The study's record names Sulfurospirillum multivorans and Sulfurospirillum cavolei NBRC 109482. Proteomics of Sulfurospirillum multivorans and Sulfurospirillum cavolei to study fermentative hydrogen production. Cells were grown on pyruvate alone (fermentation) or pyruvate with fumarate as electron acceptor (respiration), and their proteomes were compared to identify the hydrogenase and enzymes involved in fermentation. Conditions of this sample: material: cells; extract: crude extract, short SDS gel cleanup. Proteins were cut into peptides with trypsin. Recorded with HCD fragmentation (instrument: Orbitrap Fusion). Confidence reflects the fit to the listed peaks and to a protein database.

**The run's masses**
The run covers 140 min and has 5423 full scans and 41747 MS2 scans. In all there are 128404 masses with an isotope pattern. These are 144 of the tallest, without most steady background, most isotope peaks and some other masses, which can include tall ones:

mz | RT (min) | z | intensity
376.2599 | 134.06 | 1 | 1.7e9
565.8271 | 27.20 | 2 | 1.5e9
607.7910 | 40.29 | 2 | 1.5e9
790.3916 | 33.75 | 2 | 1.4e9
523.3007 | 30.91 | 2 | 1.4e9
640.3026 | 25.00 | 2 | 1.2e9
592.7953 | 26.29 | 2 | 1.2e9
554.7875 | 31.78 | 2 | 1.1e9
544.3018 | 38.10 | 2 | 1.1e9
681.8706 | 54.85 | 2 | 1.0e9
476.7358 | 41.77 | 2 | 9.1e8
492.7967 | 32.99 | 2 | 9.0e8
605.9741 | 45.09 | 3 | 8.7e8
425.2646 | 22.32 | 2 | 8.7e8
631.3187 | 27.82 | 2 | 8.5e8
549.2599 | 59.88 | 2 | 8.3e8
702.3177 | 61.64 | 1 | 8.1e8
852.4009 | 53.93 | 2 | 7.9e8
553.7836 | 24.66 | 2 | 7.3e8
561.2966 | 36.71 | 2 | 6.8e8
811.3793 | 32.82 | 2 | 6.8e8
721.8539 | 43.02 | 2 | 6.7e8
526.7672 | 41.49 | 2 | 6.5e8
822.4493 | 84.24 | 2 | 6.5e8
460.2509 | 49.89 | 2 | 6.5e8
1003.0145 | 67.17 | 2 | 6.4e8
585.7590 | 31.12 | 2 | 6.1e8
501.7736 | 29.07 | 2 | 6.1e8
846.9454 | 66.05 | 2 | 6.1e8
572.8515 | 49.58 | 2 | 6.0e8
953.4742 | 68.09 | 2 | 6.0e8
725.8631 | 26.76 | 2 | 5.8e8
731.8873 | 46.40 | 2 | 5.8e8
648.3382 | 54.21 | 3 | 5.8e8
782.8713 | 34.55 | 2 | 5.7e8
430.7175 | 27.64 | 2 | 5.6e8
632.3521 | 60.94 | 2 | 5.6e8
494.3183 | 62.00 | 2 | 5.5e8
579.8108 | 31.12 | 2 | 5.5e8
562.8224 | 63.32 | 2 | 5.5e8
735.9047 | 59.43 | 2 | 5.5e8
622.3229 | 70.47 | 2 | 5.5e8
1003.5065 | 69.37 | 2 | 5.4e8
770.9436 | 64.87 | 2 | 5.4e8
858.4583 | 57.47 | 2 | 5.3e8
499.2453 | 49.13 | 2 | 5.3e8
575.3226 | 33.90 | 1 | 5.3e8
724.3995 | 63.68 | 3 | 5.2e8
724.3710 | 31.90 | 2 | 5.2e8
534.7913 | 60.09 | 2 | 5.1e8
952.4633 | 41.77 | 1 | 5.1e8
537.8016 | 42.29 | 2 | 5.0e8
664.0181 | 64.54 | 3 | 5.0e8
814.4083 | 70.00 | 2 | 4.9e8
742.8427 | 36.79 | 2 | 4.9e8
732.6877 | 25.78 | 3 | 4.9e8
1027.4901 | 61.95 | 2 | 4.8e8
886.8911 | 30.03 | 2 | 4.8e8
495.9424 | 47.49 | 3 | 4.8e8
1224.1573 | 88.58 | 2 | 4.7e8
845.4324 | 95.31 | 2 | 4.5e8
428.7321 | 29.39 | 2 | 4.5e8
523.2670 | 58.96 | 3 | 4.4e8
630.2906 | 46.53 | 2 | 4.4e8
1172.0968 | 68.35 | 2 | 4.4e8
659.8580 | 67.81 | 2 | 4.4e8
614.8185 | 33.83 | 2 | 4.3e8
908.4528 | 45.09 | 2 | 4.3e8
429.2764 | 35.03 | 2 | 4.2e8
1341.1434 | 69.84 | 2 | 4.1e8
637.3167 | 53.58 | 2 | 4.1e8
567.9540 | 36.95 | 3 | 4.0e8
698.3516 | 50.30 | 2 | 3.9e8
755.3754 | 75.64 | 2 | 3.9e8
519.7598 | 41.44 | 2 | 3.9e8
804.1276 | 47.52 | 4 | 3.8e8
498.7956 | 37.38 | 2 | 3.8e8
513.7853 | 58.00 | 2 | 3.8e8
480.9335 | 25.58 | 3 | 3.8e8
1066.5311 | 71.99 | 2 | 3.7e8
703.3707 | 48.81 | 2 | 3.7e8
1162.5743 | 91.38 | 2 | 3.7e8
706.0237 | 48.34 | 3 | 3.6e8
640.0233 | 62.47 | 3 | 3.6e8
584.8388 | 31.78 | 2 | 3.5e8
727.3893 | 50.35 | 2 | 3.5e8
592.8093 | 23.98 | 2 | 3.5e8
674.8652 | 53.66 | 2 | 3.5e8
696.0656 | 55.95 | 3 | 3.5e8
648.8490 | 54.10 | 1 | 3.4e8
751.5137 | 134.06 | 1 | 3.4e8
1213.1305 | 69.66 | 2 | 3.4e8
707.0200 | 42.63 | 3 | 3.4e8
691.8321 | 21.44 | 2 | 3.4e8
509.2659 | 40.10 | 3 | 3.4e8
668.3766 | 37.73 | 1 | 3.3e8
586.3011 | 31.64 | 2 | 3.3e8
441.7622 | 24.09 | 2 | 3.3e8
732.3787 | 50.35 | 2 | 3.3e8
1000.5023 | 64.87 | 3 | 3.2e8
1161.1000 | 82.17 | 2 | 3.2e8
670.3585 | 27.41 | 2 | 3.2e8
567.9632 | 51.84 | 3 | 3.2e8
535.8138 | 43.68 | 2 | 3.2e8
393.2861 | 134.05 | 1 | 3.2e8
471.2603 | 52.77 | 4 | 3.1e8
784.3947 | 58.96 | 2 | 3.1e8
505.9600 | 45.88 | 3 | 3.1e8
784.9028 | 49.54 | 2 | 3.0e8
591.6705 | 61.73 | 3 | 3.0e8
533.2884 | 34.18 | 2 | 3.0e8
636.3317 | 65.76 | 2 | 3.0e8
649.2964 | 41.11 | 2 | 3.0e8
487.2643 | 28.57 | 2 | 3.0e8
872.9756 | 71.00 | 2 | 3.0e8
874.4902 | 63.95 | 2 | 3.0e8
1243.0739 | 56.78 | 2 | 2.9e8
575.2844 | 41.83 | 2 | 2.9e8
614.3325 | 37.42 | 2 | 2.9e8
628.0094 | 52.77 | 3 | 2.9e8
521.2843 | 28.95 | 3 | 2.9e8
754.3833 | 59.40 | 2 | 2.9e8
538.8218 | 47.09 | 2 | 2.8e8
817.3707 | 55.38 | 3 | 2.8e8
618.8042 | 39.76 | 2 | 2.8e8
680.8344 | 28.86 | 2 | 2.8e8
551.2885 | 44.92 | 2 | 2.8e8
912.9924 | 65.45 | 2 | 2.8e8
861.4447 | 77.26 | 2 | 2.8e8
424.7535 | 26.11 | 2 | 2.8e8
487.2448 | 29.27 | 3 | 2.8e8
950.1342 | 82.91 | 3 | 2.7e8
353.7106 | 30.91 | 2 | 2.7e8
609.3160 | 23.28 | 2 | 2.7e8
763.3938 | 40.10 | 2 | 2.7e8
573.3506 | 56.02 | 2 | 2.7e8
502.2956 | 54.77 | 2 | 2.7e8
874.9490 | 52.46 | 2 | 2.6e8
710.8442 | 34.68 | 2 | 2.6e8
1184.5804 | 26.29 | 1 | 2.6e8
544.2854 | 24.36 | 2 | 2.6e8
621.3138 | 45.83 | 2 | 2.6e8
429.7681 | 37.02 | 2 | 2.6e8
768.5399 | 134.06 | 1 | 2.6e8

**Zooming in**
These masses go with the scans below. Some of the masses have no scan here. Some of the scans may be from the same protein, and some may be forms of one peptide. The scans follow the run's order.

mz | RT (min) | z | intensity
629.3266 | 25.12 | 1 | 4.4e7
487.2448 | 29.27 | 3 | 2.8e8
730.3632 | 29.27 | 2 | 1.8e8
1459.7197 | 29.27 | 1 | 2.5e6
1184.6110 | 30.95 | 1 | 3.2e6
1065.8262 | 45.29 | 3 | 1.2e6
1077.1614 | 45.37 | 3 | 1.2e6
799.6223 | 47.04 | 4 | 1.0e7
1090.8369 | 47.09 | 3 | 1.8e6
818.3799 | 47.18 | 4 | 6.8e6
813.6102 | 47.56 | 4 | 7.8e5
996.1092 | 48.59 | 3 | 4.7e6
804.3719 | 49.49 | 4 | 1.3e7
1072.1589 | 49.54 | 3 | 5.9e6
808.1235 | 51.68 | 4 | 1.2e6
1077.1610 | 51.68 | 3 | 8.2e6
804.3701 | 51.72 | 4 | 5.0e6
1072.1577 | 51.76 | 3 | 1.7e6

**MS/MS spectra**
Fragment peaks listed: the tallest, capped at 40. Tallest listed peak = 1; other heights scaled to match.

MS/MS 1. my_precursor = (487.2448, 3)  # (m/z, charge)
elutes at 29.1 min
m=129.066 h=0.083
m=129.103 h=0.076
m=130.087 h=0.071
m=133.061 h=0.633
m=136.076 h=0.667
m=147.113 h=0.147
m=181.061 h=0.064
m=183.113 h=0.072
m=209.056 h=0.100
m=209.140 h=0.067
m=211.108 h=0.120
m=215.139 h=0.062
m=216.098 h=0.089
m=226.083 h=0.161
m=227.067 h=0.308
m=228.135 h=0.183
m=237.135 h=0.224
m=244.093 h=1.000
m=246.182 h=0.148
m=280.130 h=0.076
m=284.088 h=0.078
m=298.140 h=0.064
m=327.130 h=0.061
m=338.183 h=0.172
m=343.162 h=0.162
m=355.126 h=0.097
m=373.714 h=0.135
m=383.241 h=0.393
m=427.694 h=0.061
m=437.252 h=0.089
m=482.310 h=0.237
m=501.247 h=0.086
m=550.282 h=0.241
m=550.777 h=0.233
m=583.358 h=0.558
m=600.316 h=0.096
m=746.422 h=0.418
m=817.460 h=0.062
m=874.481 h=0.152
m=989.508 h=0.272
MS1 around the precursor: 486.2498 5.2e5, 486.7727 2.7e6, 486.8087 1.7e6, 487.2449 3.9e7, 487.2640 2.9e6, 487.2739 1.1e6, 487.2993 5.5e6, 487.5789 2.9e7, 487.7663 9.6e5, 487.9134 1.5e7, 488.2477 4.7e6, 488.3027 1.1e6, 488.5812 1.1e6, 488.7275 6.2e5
Assignments: y1 = 147.113, y2 = 246.182, y3 = 383.241, y4 = 482.310, y5 = 583.358, y6 = 746.422, y6(2+) = 373.714, y7 = 817.460, y8 = 874.481, y9 = 989.508, b2 = 244.093, b3 = 343.162, y1-H2O = 129.103, y1-NH3 = 130.087, y10-H2O(2+) = 550.282, y10-NH3(2+) = 550.777, b2-H2O = 226.083, b2-NH3 = 227.067, a2 = 216.098, int(GA) = 129.066, int(VH-CO) = 209.140, int(QV) = 228.135, int(VH) = 237.135, int(TVH) = 338.183, int(TVHV) = 437.252, int(YTVH) = 501.247, immonium Y = 136.076
Putative peptide: DQVQDGAYTVHVK (secure)
Source protein: Porin (SMUL_3013, A0AA86DZD5)

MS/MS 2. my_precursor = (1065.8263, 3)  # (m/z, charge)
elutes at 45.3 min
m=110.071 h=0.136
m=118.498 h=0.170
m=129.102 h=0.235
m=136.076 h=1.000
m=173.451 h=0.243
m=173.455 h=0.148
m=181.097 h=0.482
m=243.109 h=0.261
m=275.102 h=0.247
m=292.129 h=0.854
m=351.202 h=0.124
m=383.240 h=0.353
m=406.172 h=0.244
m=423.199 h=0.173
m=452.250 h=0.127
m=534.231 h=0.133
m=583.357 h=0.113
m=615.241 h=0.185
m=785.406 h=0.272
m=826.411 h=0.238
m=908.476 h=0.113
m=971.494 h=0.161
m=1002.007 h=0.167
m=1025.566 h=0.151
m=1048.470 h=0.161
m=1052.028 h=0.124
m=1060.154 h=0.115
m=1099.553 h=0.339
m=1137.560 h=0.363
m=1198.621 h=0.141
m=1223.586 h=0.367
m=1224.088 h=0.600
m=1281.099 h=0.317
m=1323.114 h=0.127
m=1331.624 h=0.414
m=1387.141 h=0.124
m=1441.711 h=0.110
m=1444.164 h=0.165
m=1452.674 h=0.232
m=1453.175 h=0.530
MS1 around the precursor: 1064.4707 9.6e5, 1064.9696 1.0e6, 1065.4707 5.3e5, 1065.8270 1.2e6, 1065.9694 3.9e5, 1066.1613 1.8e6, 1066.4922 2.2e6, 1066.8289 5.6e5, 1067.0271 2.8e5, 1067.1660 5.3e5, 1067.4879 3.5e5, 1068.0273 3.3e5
Assignments: y3 = 383.240, y5 = 583.357, y9 = 971.494, y10 = 1099.553, y11 = 1198.621, y13 = 1441.711, y14(2+) = 785.406, y16(2+) = 908.476, y19(2+) = 1052.028, y21(2+) = 1137.560, y23(2+) = 1223.586, y24(2+) = 1281.099, y25(2+) = 1331.624, y27(2+) = 1452.674, b2 = 292.129, b3 = 406.172, b4 = 534.231, y1-H2O = 129.102, y25-NH3(2+) = 1323.114, y26-NH3(2+) = 1387.141, y27-NH3(2+) = 1444.164, b2-NH3 = 275.102, prec-NH3(3+) = 1060.154, int(QN) = 243.109, immonium H = 110.071, immonium Y = 136.076, y23(2+)+i = 1224.088, y27(2+)+i = 1453.175
Putative peptide: YQNQTDGDGNTGEFVKDQVQD[Dehydrated]GAYTVHVK (probable)
Source protein: Porin (SMUL_3013, A0AA86DZD5)

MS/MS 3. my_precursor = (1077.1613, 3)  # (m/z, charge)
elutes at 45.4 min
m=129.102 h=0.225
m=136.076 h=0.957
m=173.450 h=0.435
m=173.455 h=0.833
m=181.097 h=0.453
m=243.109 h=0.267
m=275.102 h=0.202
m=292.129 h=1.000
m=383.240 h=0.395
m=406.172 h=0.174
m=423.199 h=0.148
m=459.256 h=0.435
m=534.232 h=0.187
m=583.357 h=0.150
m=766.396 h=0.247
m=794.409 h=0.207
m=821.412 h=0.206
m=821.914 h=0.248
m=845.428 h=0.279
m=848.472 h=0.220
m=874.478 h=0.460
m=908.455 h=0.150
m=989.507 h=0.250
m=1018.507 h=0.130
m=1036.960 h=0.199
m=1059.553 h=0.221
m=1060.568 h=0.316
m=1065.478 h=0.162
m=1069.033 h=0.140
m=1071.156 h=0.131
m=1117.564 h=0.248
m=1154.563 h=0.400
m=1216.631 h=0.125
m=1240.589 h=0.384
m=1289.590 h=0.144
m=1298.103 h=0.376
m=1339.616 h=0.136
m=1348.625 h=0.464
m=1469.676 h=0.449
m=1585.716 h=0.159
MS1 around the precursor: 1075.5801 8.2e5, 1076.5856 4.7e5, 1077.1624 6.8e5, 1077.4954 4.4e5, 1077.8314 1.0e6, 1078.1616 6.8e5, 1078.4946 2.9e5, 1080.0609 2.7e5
Assignments: none
Putative peptide: none found

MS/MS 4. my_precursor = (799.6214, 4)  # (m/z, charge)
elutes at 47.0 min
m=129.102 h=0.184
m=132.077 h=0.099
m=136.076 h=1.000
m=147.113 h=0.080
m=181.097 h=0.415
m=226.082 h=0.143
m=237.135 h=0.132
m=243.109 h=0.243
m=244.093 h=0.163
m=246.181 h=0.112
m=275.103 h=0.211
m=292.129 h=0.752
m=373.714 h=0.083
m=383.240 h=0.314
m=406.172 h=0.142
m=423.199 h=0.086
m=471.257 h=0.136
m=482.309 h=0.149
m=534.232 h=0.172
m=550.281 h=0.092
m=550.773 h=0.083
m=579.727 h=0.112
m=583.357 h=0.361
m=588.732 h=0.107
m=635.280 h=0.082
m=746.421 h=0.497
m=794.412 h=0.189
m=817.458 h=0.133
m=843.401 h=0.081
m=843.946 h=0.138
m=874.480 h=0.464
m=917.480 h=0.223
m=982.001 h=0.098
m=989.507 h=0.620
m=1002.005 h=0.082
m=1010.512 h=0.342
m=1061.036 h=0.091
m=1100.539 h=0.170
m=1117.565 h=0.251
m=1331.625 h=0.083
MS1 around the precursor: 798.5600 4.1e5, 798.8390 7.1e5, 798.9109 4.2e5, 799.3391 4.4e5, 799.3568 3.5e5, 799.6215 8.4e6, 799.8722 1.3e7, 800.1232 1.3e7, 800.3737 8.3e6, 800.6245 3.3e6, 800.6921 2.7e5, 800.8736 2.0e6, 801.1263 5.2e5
Assignments: y1 = 147.113, y2 = 246.181, y3 = 383.240, y4 = 482.309, y5 = 583.357, y6 = 746.421, y6(2+) = 373.714, y7 = 817.458, y8 = 874.480, y9 = 989.507, y10 = 1117.565, y14(2+) = 794.412, y15(2+) = 843.946, y16(2+) = 917.480, y17(2+) = 982.001, y18(2+) = 1010.512, y19(2+) = 1061.036, y25(2+) = 1331.625, b2 = 292.129, b3 = 406.172, b4 = 534.232, b5 = 635.280, y1-H2O = 129.102, y10-NH3 = 1100.539, y10-H2O(2+) = 550.281, y10-NH3(2+) = 550.773, y18-NH3(2+) = 1002.005, b2-NH3 = 275.103, int(VH) = 237.135, int(QN) = 243.109, int(DQ) = 244.093, int(VKDQ) = 471.257, immonium Y = 136.076
Putative peptide: YQNQTDGD[Dehydrated]GNTGEFVKDQVQDGAYTVHVK (uncertain) or YQNQTD[Dehydrated]GDGNTGEFVKDQVQDGAYTVHVK (uncertain)
Same sequence; the site is what is uncertain.
Source protein: Porin (SMUL_3013, A0AA86DZD5)

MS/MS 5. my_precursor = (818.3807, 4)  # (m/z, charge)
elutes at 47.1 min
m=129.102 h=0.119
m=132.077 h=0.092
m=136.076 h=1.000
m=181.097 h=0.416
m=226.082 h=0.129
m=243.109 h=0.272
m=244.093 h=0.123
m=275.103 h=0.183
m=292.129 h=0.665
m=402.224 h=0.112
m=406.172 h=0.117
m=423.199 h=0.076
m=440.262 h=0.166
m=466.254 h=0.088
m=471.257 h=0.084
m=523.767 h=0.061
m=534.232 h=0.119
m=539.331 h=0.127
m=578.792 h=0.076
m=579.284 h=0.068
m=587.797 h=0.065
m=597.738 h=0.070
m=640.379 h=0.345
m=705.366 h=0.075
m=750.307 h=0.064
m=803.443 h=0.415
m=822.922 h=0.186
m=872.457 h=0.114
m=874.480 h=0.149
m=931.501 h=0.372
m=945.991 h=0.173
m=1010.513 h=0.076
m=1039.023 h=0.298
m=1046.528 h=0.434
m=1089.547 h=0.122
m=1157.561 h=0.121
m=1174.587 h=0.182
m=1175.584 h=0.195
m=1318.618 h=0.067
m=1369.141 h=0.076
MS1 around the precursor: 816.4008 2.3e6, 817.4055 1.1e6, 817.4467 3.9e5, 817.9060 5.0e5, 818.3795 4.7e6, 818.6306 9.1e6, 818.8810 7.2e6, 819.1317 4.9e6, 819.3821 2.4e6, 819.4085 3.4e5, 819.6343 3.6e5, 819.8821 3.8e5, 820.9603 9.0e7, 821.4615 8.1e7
Relative to scan 2, the neutral mass is about 75.04 Da heavier. Shared peaks include that scan's b2, b3 and b4. Shifted by that mass, divided by the ion's charge: that scan's y9 to 1046.528, y10 to 1174.587, y14(2+) to 822.922, y16(2+) to 945.991, y19(2+) to 1089.547.
Assignments: y3 = 440.262, y4 = 539.331, y5 = 640.379, y6 = 803.443, y6(2+) = 402.224, y7 = 874.480, y8 = 931.501, y8(2+) = 466.254, y9 = 1046.528, y9(2+) = 523.767, y10 = 1174.587, y10(2+) = 587.797, y14(2+) = 822.922, y15(2+) = 872.457, y16(2+) = 945.991, y17(2+) = 1010.513, y18(2+) = 1039.023, y19(2+) = 1089.547, y24(2+) = 1318.618, y25(2+) = 1369.141, b2 = 292.129, b3 = 406.172, b4 = 534.232, b6 = 750.307, y1-H2O = 129.102, y10-NH3 = 1157.561, y10-H2O(2+) = 578.792, y10-NH3(2+) = 579.284, b2-NH3 = 275.103, int(QN) = 243.109, int(DQ) = 244.093, int(VKDQ) = 471.257, immonium Y = 136.076, y10+i = 1175.584
Putative peptide: YQNQTDGDGNTGEFVKDQVQDGAYTVH[Carbamidomethyl]VK (favoured)
Source protein: Porin (SMUL_3013, A0AA86DZD5), if the peptide is right

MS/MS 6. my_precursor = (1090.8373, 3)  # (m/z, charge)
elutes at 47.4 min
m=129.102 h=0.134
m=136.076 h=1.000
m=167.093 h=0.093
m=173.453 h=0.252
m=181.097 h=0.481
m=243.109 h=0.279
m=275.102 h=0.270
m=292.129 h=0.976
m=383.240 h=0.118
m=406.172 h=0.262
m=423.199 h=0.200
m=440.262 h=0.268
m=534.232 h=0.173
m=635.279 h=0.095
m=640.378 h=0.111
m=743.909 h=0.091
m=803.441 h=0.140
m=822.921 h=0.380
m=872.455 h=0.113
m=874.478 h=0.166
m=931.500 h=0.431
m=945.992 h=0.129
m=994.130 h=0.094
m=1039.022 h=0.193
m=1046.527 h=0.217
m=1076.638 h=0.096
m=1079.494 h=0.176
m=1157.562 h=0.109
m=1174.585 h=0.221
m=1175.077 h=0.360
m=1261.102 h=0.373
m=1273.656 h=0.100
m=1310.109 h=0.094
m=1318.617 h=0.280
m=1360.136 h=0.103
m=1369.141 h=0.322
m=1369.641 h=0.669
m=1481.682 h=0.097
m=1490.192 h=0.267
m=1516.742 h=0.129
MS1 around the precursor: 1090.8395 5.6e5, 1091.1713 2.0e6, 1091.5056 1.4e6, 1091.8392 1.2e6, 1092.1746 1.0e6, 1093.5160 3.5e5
Relative to scan 2, the neutral mass is about 75.03 Da heavier. The peaks in common include that scan's b2, b3 and b4. Moved by the same mass, divided by the ion's charge: that scan's y9 to 1046.527, y10 to 1174.585, y11 to 1273.656, y13 to 1516.742, y14(2+) to 822.921.
Assignments: y3 = 440.262, y5 = 640.378, y6 = 803.441, y7 = 874.478, y8 = 931.500, y9 = 1046.527, y10 = 1174.585, y11 = 1273.656, y13 = 1516.742, y14(2+) = 822.921, y15(2+) = 872.455, y16(2+) = 945.992, y18(2+) = 1039.022, y21(2+) = 1175.077, y23(2+) = 1261.102, y24(2+) = 1318.617, y25(2+) = 1369.141, y27(2+) = 1490.192, b2 = 292.129, b3 = 406.172, b4 = 534.232, b5 = 635.279, y1-H2O = 129.102, y10-NH3 = 1157.562, y24-NH3(2+) = 1310.109, y25-H2O(2+) = 1360.136, y27-NH3(2+) = 1481.682, b2-NH3 = 275.102, int(QN) = 243.109, immonium Y = 136.076, y25(2+)+i = 1369.641
Putative peptide: YQNQTDGDGNTGEFVKDQVQDGAYTVH[Carbamidomethyl]VK (favoured)
Source protein: Porin (SMUL_3013, A0AA86DZD5), if the peptide is right

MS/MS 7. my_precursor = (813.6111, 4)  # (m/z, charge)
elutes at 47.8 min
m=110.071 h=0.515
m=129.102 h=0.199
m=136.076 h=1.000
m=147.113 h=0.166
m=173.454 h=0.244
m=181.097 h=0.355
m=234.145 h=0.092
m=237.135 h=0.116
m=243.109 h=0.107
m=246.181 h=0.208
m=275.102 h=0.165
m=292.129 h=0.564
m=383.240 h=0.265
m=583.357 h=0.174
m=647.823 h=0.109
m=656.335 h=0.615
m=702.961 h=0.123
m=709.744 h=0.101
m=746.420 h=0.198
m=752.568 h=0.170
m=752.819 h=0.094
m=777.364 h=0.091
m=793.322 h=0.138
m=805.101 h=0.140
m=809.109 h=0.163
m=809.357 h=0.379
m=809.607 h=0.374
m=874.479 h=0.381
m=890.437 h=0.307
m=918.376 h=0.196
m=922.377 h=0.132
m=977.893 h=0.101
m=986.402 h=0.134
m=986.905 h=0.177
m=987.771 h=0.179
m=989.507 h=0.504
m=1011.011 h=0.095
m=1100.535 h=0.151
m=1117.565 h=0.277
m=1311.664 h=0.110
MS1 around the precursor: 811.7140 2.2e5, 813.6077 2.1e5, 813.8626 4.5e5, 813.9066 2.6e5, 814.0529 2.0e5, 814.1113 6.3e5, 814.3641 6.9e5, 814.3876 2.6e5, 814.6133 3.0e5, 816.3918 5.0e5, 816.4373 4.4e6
Assignments: y1 = 147.113, y2 = 246.181, y3 = 383.240, y5 = 583.357, y6 = 746.420, y8 = 874.479, y9 = 989.507, y10 = 1117.565, b2 = 292.129, y1-H2O = 129.102, y10-NH3 = 1100.535, b2-NH3 = 275.102, prec-H2O(4+) = 809.109, prec-NH3(4+) = 809.357, int(VH) = 237.135, int(QN) = 243.109, immonium H = 110.071, immonium Y = 136.076, prec-NH3(4+)+i = 809.607
Putative peptide: YQNQTDGDGNTGEFVKDQVQDGAYTVHVK with a calcium ion in place of two protons (+37.947 Da); the site is not settled (uncertain)
Source protein: Porin (SMUL_3013, A0AA86DZD5), if the peptide is right

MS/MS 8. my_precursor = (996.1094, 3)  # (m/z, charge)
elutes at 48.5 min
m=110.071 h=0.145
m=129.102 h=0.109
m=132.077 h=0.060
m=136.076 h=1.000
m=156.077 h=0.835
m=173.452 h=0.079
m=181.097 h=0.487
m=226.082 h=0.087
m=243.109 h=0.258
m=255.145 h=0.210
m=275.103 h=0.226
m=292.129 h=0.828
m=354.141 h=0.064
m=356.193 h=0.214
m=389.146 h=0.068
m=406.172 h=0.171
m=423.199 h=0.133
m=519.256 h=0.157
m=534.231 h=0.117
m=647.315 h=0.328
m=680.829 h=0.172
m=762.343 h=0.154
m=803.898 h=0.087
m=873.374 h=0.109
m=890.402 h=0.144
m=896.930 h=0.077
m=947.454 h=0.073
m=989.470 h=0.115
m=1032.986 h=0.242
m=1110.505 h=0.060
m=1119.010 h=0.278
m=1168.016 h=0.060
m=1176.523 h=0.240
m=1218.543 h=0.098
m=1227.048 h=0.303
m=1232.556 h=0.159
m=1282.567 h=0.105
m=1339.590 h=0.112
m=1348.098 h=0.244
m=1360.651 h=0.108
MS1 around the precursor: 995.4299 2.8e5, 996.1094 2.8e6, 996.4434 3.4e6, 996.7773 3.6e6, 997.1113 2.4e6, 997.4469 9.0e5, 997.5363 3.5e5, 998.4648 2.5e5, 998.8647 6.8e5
Against scan 2, this peptide measures about 209.15 Da lighter. Recurring here: scan 2's b2, b3 and b4. Moved by the same mass, divided by the ion's charge: that scan's y9 to 762.343 (y7 here), y10 to 890.402 (y8 here), y11 to 989.470 (y9 here), y13 to 1232.556 (y11 here), y14(2+) to 680.829 (y12(2+) here).
Assignments: y1 = 156.077, y2 = 255.145, y3 = 356.193, y4 = 519.256, y6 = 647.315, y7 = 762.343, y8 = 890.402, y9 = 989.470, y11 = 1232.556, y12 = 1360.651, y12(2+) = 680.829, y14(2+) = 803.898, y16(2+) = 896.930, y17(2+) = 947.454, y19(2+) = 1032.986, y21(2+) = 1119.010, y22(2+) = 1176.523, y23(2+) = 1227.048, y25(2+) = 1348.098, b2 = 292.129, b3 = 406.172, b4 = 534.231, y8-NH3 = 873.374, y21-NH3(2+) = 1110.505, y22-NH3(2+) = 1168.016, y23-NH3(2+) = 1218.543, y24-NH3(2+) = 1282.567, y25-NH3(2+) = 1339.590, b2-NH3 = 275.103, b3-NH3 = 389.146, int(QN) = 243.109, immonium H = 110.071, immonium Y = 136.076
Putative peptide: YQNQTDGDGNTGEFVKDQVQDGAYTVH (secure)
Source protein: Porin (SMUL_3013, A0AA86DZD5)

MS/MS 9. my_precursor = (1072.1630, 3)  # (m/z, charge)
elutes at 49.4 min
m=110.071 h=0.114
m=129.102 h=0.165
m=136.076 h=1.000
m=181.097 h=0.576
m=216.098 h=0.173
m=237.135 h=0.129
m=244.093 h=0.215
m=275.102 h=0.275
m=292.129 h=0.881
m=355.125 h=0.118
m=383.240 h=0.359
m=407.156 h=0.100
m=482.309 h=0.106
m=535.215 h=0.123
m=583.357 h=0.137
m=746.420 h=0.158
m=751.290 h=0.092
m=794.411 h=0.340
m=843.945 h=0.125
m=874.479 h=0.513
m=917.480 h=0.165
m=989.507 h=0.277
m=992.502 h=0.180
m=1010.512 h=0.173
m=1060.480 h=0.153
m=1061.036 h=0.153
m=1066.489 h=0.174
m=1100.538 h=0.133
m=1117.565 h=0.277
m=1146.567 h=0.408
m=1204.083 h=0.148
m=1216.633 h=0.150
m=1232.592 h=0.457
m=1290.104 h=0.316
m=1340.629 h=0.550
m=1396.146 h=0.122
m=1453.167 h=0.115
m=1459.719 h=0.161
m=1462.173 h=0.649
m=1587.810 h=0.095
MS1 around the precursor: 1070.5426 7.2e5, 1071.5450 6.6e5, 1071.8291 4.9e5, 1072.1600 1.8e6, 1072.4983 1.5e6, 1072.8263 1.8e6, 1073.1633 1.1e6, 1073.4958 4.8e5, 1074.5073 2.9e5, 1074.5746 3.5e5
Against scan 2, this peptide measures about 19.01 Da heavier. The peaks in common include that scan's b2, y3 and y5. Moved by the same mass, divided by the ion's charge: scan 2's y27(2+) to 1462.173.
Assignments: y3 = 383.240, y4 = 482.309, y5 = 583.357, y6 = 746.420, y8 = 874.479, y9 = 989.507, y10 = 1117.565, y11 = 1216.633, y13 = 1459.719, y14 = 1587.810, y14(2+) = 794.411, y15(2+) = 843.945, y16(2+) = 917.480, y18(2+) = 1010.512, y19(2+) = 1061.036, y21(2+) = 1146.567, y22(2+) = 1204.083, y23(2+) = 1232.592, y24(2+) = 1290.104, y25(2+) = 1340.629, y27(2+) = 1462.173, b2 = 292.129, b3 = 407.156, b4 = 535.215, b6 = 751.290, y1-H2O = 129.102, y10-NH3 = 1100.538, y26-NH3(2+) = 1396.146, y27-H2O(2+) = 1453.167, b2-NH3 = 275.102, prec-NH3(3+) = 1066.489, int(NT) = 216.098, int(VH) = 237.135, int(QN[Deamidated]) = 244.093, immonium H = 110.071, immonium Y = 136.076
Putative peptide: YQN[Deamidated]QTDGDGNTGEFVKDQVQDGAYTVHVK (secure)
Source protein: Porin (SMUL_3013, A0AA86DZD5)

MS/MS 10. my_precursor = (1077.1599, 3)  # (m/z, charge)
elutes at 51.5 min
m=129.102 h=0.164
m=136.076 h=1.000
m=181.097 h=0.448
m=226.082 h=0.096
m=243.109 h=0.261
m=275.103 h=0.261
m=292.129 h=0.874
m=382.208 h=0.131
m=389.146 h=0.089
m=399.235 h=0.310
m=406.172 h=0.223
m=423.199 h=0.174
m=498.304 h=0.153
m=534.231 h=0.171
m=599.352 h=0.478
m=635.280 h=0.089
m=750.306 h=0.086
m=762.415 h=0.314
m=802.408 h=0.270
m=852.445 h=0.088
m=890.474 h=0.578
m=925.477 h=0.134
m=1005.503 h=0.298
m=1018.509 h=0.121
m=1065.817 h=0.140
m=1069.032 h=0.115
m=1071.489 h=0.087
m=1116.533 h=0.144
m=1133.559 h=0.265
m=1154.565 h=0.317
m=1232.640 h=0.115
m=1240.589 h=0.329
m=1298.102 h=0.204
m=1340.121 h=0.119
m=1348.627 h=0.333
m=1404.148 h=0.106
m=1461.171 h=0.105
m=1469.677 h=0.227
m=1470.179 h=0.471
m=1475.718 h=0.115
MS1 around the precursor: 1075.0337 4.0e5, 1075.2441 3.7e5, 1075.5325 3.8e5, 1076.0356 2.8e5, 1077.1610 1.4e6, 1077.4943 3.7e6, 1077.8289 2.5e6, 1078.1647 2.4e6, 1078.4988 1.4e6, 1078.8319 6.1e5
Relative to scan 2, this peptide measures about 34.00 Da heavier. Shared peaks include that scan's b2, b3 and b4. Moved by the same mass, divided by the ion's charge: scan 2's y9 to 1005.503, y10 to 1133.559, y13 to 1475.718, y14(2+) to 802.408, y16(2+) to 925.477.
Assignments: y3 = 399.235, y4 = 498.304, y5 = 599.352, y6 = 762.415, y8 = 890.474, y9 = 1005.503, y10 = 1133.559, y13 = 1475.718, y14(2+) = 802.408, y16(2+) = 925.477, y18(2+) = 1018.509, y19(2+) = 1069.032, y21(2+) = 1154.565, y23(2+) = 1240.589, y24(2+) = 1298.102, y25(2+) = 1348.627, y27(2+) = 1469.677, b2 = 292.129, b3 = 406.172, b4 = 534.231, b5 = 635.280, b6 = 750.306, y1-H2O = 129.102, y3-NH3 = 382.208, y10-NH3 = 1116.533, y25-NH3(2+) = 1340.121, y26-NH3(2+) = 1404.148, y27-NH3(2+) = 1461.171, b2-NH3 = 275.103, b3-NH3 = 389.146, prec-NH3(3+) = 1071.489, int(QN) = 243.109, immonium Y = 136.076, y27(2+)+i = 1470.179
Putative peptide: YQNQTDGDGNTGEFVKDQVQDGAYTVH[Oxidation]VK (favoured)
Source protein: Porin (SMUL_3013, A0AA86DZD5), if the peptide is right

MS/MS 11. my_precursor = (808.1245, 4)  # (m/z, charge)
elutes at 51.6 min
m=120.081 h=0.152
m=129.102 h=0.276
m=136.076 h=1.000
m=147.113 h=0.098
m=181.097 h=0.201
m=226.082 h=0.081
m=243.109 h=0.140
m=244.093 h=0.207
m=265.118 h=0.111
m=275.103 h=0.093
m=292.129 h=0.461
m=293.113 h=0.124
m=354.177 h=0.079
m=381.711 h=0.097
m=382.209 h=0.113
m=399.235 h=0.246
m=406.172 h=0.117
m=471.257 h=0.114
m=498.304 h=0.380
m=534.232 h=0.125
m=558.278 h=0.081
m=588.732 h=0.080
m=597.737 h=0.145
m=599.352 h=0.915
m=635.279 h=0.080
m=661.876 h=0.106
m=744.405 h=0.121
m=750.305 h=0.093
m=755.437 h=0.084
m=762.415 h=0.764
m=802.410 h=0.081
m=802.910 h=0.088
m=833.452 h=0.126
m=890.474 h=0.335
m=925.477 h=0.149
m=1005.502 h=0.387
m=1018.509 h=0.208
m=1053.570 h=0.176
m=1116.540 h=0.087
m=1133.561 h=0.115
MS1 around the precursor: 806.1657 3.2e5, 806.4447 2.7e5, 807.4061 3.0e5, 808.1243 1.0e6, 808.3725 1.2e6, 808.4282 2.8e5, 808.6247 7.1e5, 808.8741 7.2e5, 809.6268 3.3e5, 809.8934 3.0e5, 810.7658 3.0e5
Compared with scan 2, the neutral mass is about 34.01 Da heavier. Recurring here: that scan's b2, b3 and b4. Moved by the same mass, divided by the ion's charge: that scan's y9 to 1005.502, y10 to 1133.561, y14(2+) to 802.410, y16(2+) to 925.477.
Assignments: y1 = 147.113, y3 = 399.235, y4 = 498.304, y5 = 599.352, y6 = 762.415, y6(2+) = 381.711, y7 = 833.452, y8 = 890.474, y9 = 1005.502, y10 = 1133.561, y14(2+) = 802.410, y16(2+) = 925.477, y18(2+) = 1018.509, b2 = 292.129, b3 = 406.172, b4 = 534.232, b5 = 635.279, b6 = 750.305, y1-H2O = 129.102, y3-NH3 = 382.209, y6-H2O = 744.405, y10-NH3 = 1116.540, y10-H2O(2+) = 558.278, b2-NH3 = 275.103, int(QN) = 243.109, int(DQ) = 244.093, int(YT) = 265.118, int(TVH[Oxidation]) = 354.177, int(VKDQ) = 471.257, immonium F = 120.081, immonium Y = 136.076, y14(2+)+i = 802.910
Putative peptide: YQNQTDGDGNTGEFVKDQVQDGAYTVH[Oxidation]VK (favoured)
Source protein: Porin (SMUL_3013, A0AA86DZD5), if the peptide is right

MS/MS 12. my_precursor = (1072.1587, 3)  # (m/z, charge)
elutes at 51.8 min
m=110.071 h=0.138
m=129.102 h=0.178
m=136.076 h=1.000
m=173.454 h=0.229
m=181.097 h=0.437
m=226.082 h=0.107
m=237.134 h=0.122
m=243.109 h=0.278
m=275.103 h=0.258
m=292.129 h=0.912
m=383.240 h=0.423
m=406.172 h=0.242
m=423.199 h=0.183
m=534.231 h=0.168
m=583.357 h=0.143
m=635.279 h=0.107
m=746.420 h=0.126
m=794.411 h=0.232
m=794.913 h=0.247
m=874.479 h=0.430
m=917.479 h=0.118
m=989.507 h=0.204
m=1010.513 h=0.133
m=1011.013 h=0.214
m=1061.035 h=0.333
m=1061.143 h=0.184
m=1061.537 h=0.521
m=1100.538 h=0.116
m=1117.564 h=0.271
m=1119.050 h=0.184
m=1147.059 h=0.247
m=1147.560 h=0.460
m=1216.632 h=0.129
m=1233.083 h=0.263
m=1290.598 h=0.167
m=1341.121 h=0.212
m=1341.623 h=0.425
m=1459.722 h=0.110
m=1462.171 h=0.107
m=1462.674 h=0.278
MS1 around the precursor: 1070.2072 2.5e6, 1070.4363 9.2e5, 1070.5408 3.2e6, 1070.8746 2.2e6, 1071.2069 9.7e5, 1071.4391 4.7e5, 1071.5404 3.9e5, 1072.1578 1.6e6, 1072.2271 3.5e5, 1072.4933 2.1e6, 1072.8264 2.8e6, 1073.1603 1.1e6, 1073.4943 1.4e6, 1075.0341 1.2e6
Same precursor as scan 9, but 2 min later. A modification may sit on another residue here, which would move the fragments between the two sites. The peaks in common include that scan's y10, y11, y13, y14(2+), y16(2+), y18(2+), y19(2+) and y27(2+).
Assignments: y3 = 383.240, y5 = 583.357, y6 = 746.420, y8 = 874.479, y9 = 989.507, y10 = 1117.564, y11 = 1216.632, y13 = 1459.722, y14(2+) = 794.411, y16(2+) = 917.479, y18(2+) = 1010.513, y19(2+) = 1061.035, y21(2+) = 1147.059, y23(2+) = 1233.083, y24(2+) = 1290.598, y25(2+) = 1341.121, y27(2+) = 1462.171, b2 = 292.129, b3 = 406.172, b4 = 534.231, b5 = 635.279, y1-H2O = 129.102, y10-NH3 = 1100.538, b2-NH3 = 275.103, int(VH) = 237.134, int(QN) = 243.109, immonium H = 110.071, immonium Y = 136.076, y14(2+)+i = 794.913, y18(2+)+i = 1011.013, y19(2+)+i = 1061.537, y21(2+)+i = 1147.560, y25(2+)+i = 1341.623, y27(2+)+i = 1462.674
Putative peptide: YQNQTDGDGN[Deamidated]TGEFVKDQVQDGAYTVHVK (secure)
Source protein: Porin (SMUL_3013, A0AA86DZD5)

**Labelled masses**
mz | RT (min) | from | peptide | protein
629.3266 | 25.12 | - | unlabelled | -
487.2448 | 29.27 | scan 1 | DQVQDGAYTVHVK | Porin (A0AA86DZD5)
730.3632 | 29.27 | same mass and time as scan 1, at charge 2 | DQVQDGAYTVHVK | Porin (A0AA86DZD5)
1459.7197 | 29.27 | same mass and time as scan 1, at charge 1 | DQVQDGAYTVHVK | Porin (A0AA86DZD5)
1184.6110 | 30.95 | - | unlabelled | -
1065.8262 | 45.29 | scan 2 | YQNQTDGDGNTGEFVKDQVQD[Dehydrated]GAYTVHVK | Porin (A0AA86DZD5)
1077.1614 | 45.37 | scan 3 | unlabelled | -
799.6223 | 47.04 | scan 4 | YQNQTDGD[Dehydrated]GNTGEFVKDQVQDGAYTVHVK (site uncertain) | Porin (A0AA86DZD5)
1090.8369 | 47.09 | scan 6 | YQNQTDGDGNTGEFVKDQVQDGAYTVH[Carbamidomethyl]VK (uncertain) | Porin (A0AA86DZD5), if the peptide is right
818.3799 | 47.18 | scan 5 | YQNQTDGDGNTGEFVKDQVQDGAYTVH[Carbamidomethyl]VK (uncertain) | Porin (A0AA86DZD5), if the peptide is right
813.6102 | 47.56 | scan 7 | YQNQTDGDGNTGEFVKDQVQDGAYTVHVK, carrying a calcium ion in place of two protons (+37.947 Da) at an undetermined site (only a guess) | Porin (A0AA86DZD5), if the peptide is right
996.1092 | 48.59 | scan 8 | YQNQTDGDGNTGEFVKDQVQDGAYTVH | Porin (A0AA86DZD5)
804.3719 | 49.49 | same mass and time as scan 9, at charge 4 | YQN[Deamidated]QTDGDGNTGEFVKDQVQDGAYTVHVK | Porin (A0AA86DZD5)
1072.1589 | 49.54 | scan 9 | YQN[Deamidated]QTDGDGNTGEFVKDQVQDGAYTVHVK | Porin (A0AA86DZD5)
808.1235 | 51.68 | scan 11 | YQNQTDGDGNTGEFVKDQVQDGAYTVH[Oxidation]VK (uncertain) | Porin (A0AA86DZD5), if the peptide is right
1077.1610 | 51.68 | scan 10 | YQNQTDGDGNTGEFVKDQVQDGAYTVH[Oxidation]VK (uncertain) | Porin (A0AA86DZD5), if the peptide is right
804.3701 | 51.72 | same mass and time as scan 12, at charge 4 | YQNQTDGDGN[Deamidated]TGEFVKDQVQDGAYTVHVK | Porin (A0AA86DZD5)
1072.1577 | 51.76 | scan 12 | YQNQTDGDGN[Deamidated]TGEFVKDQVQDGAYTVHVK | Porin (A0AA86DZD5)

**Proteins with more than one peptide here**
- Scans 1, 2, 4, 8, 9 and 12: 3 peptides of Porin (SMUL_3013, A0AA86DZD5). These scans cover residues 174-202 of its 416 residues. Scans 5, 6, 7, 10 and 11 may belong here too.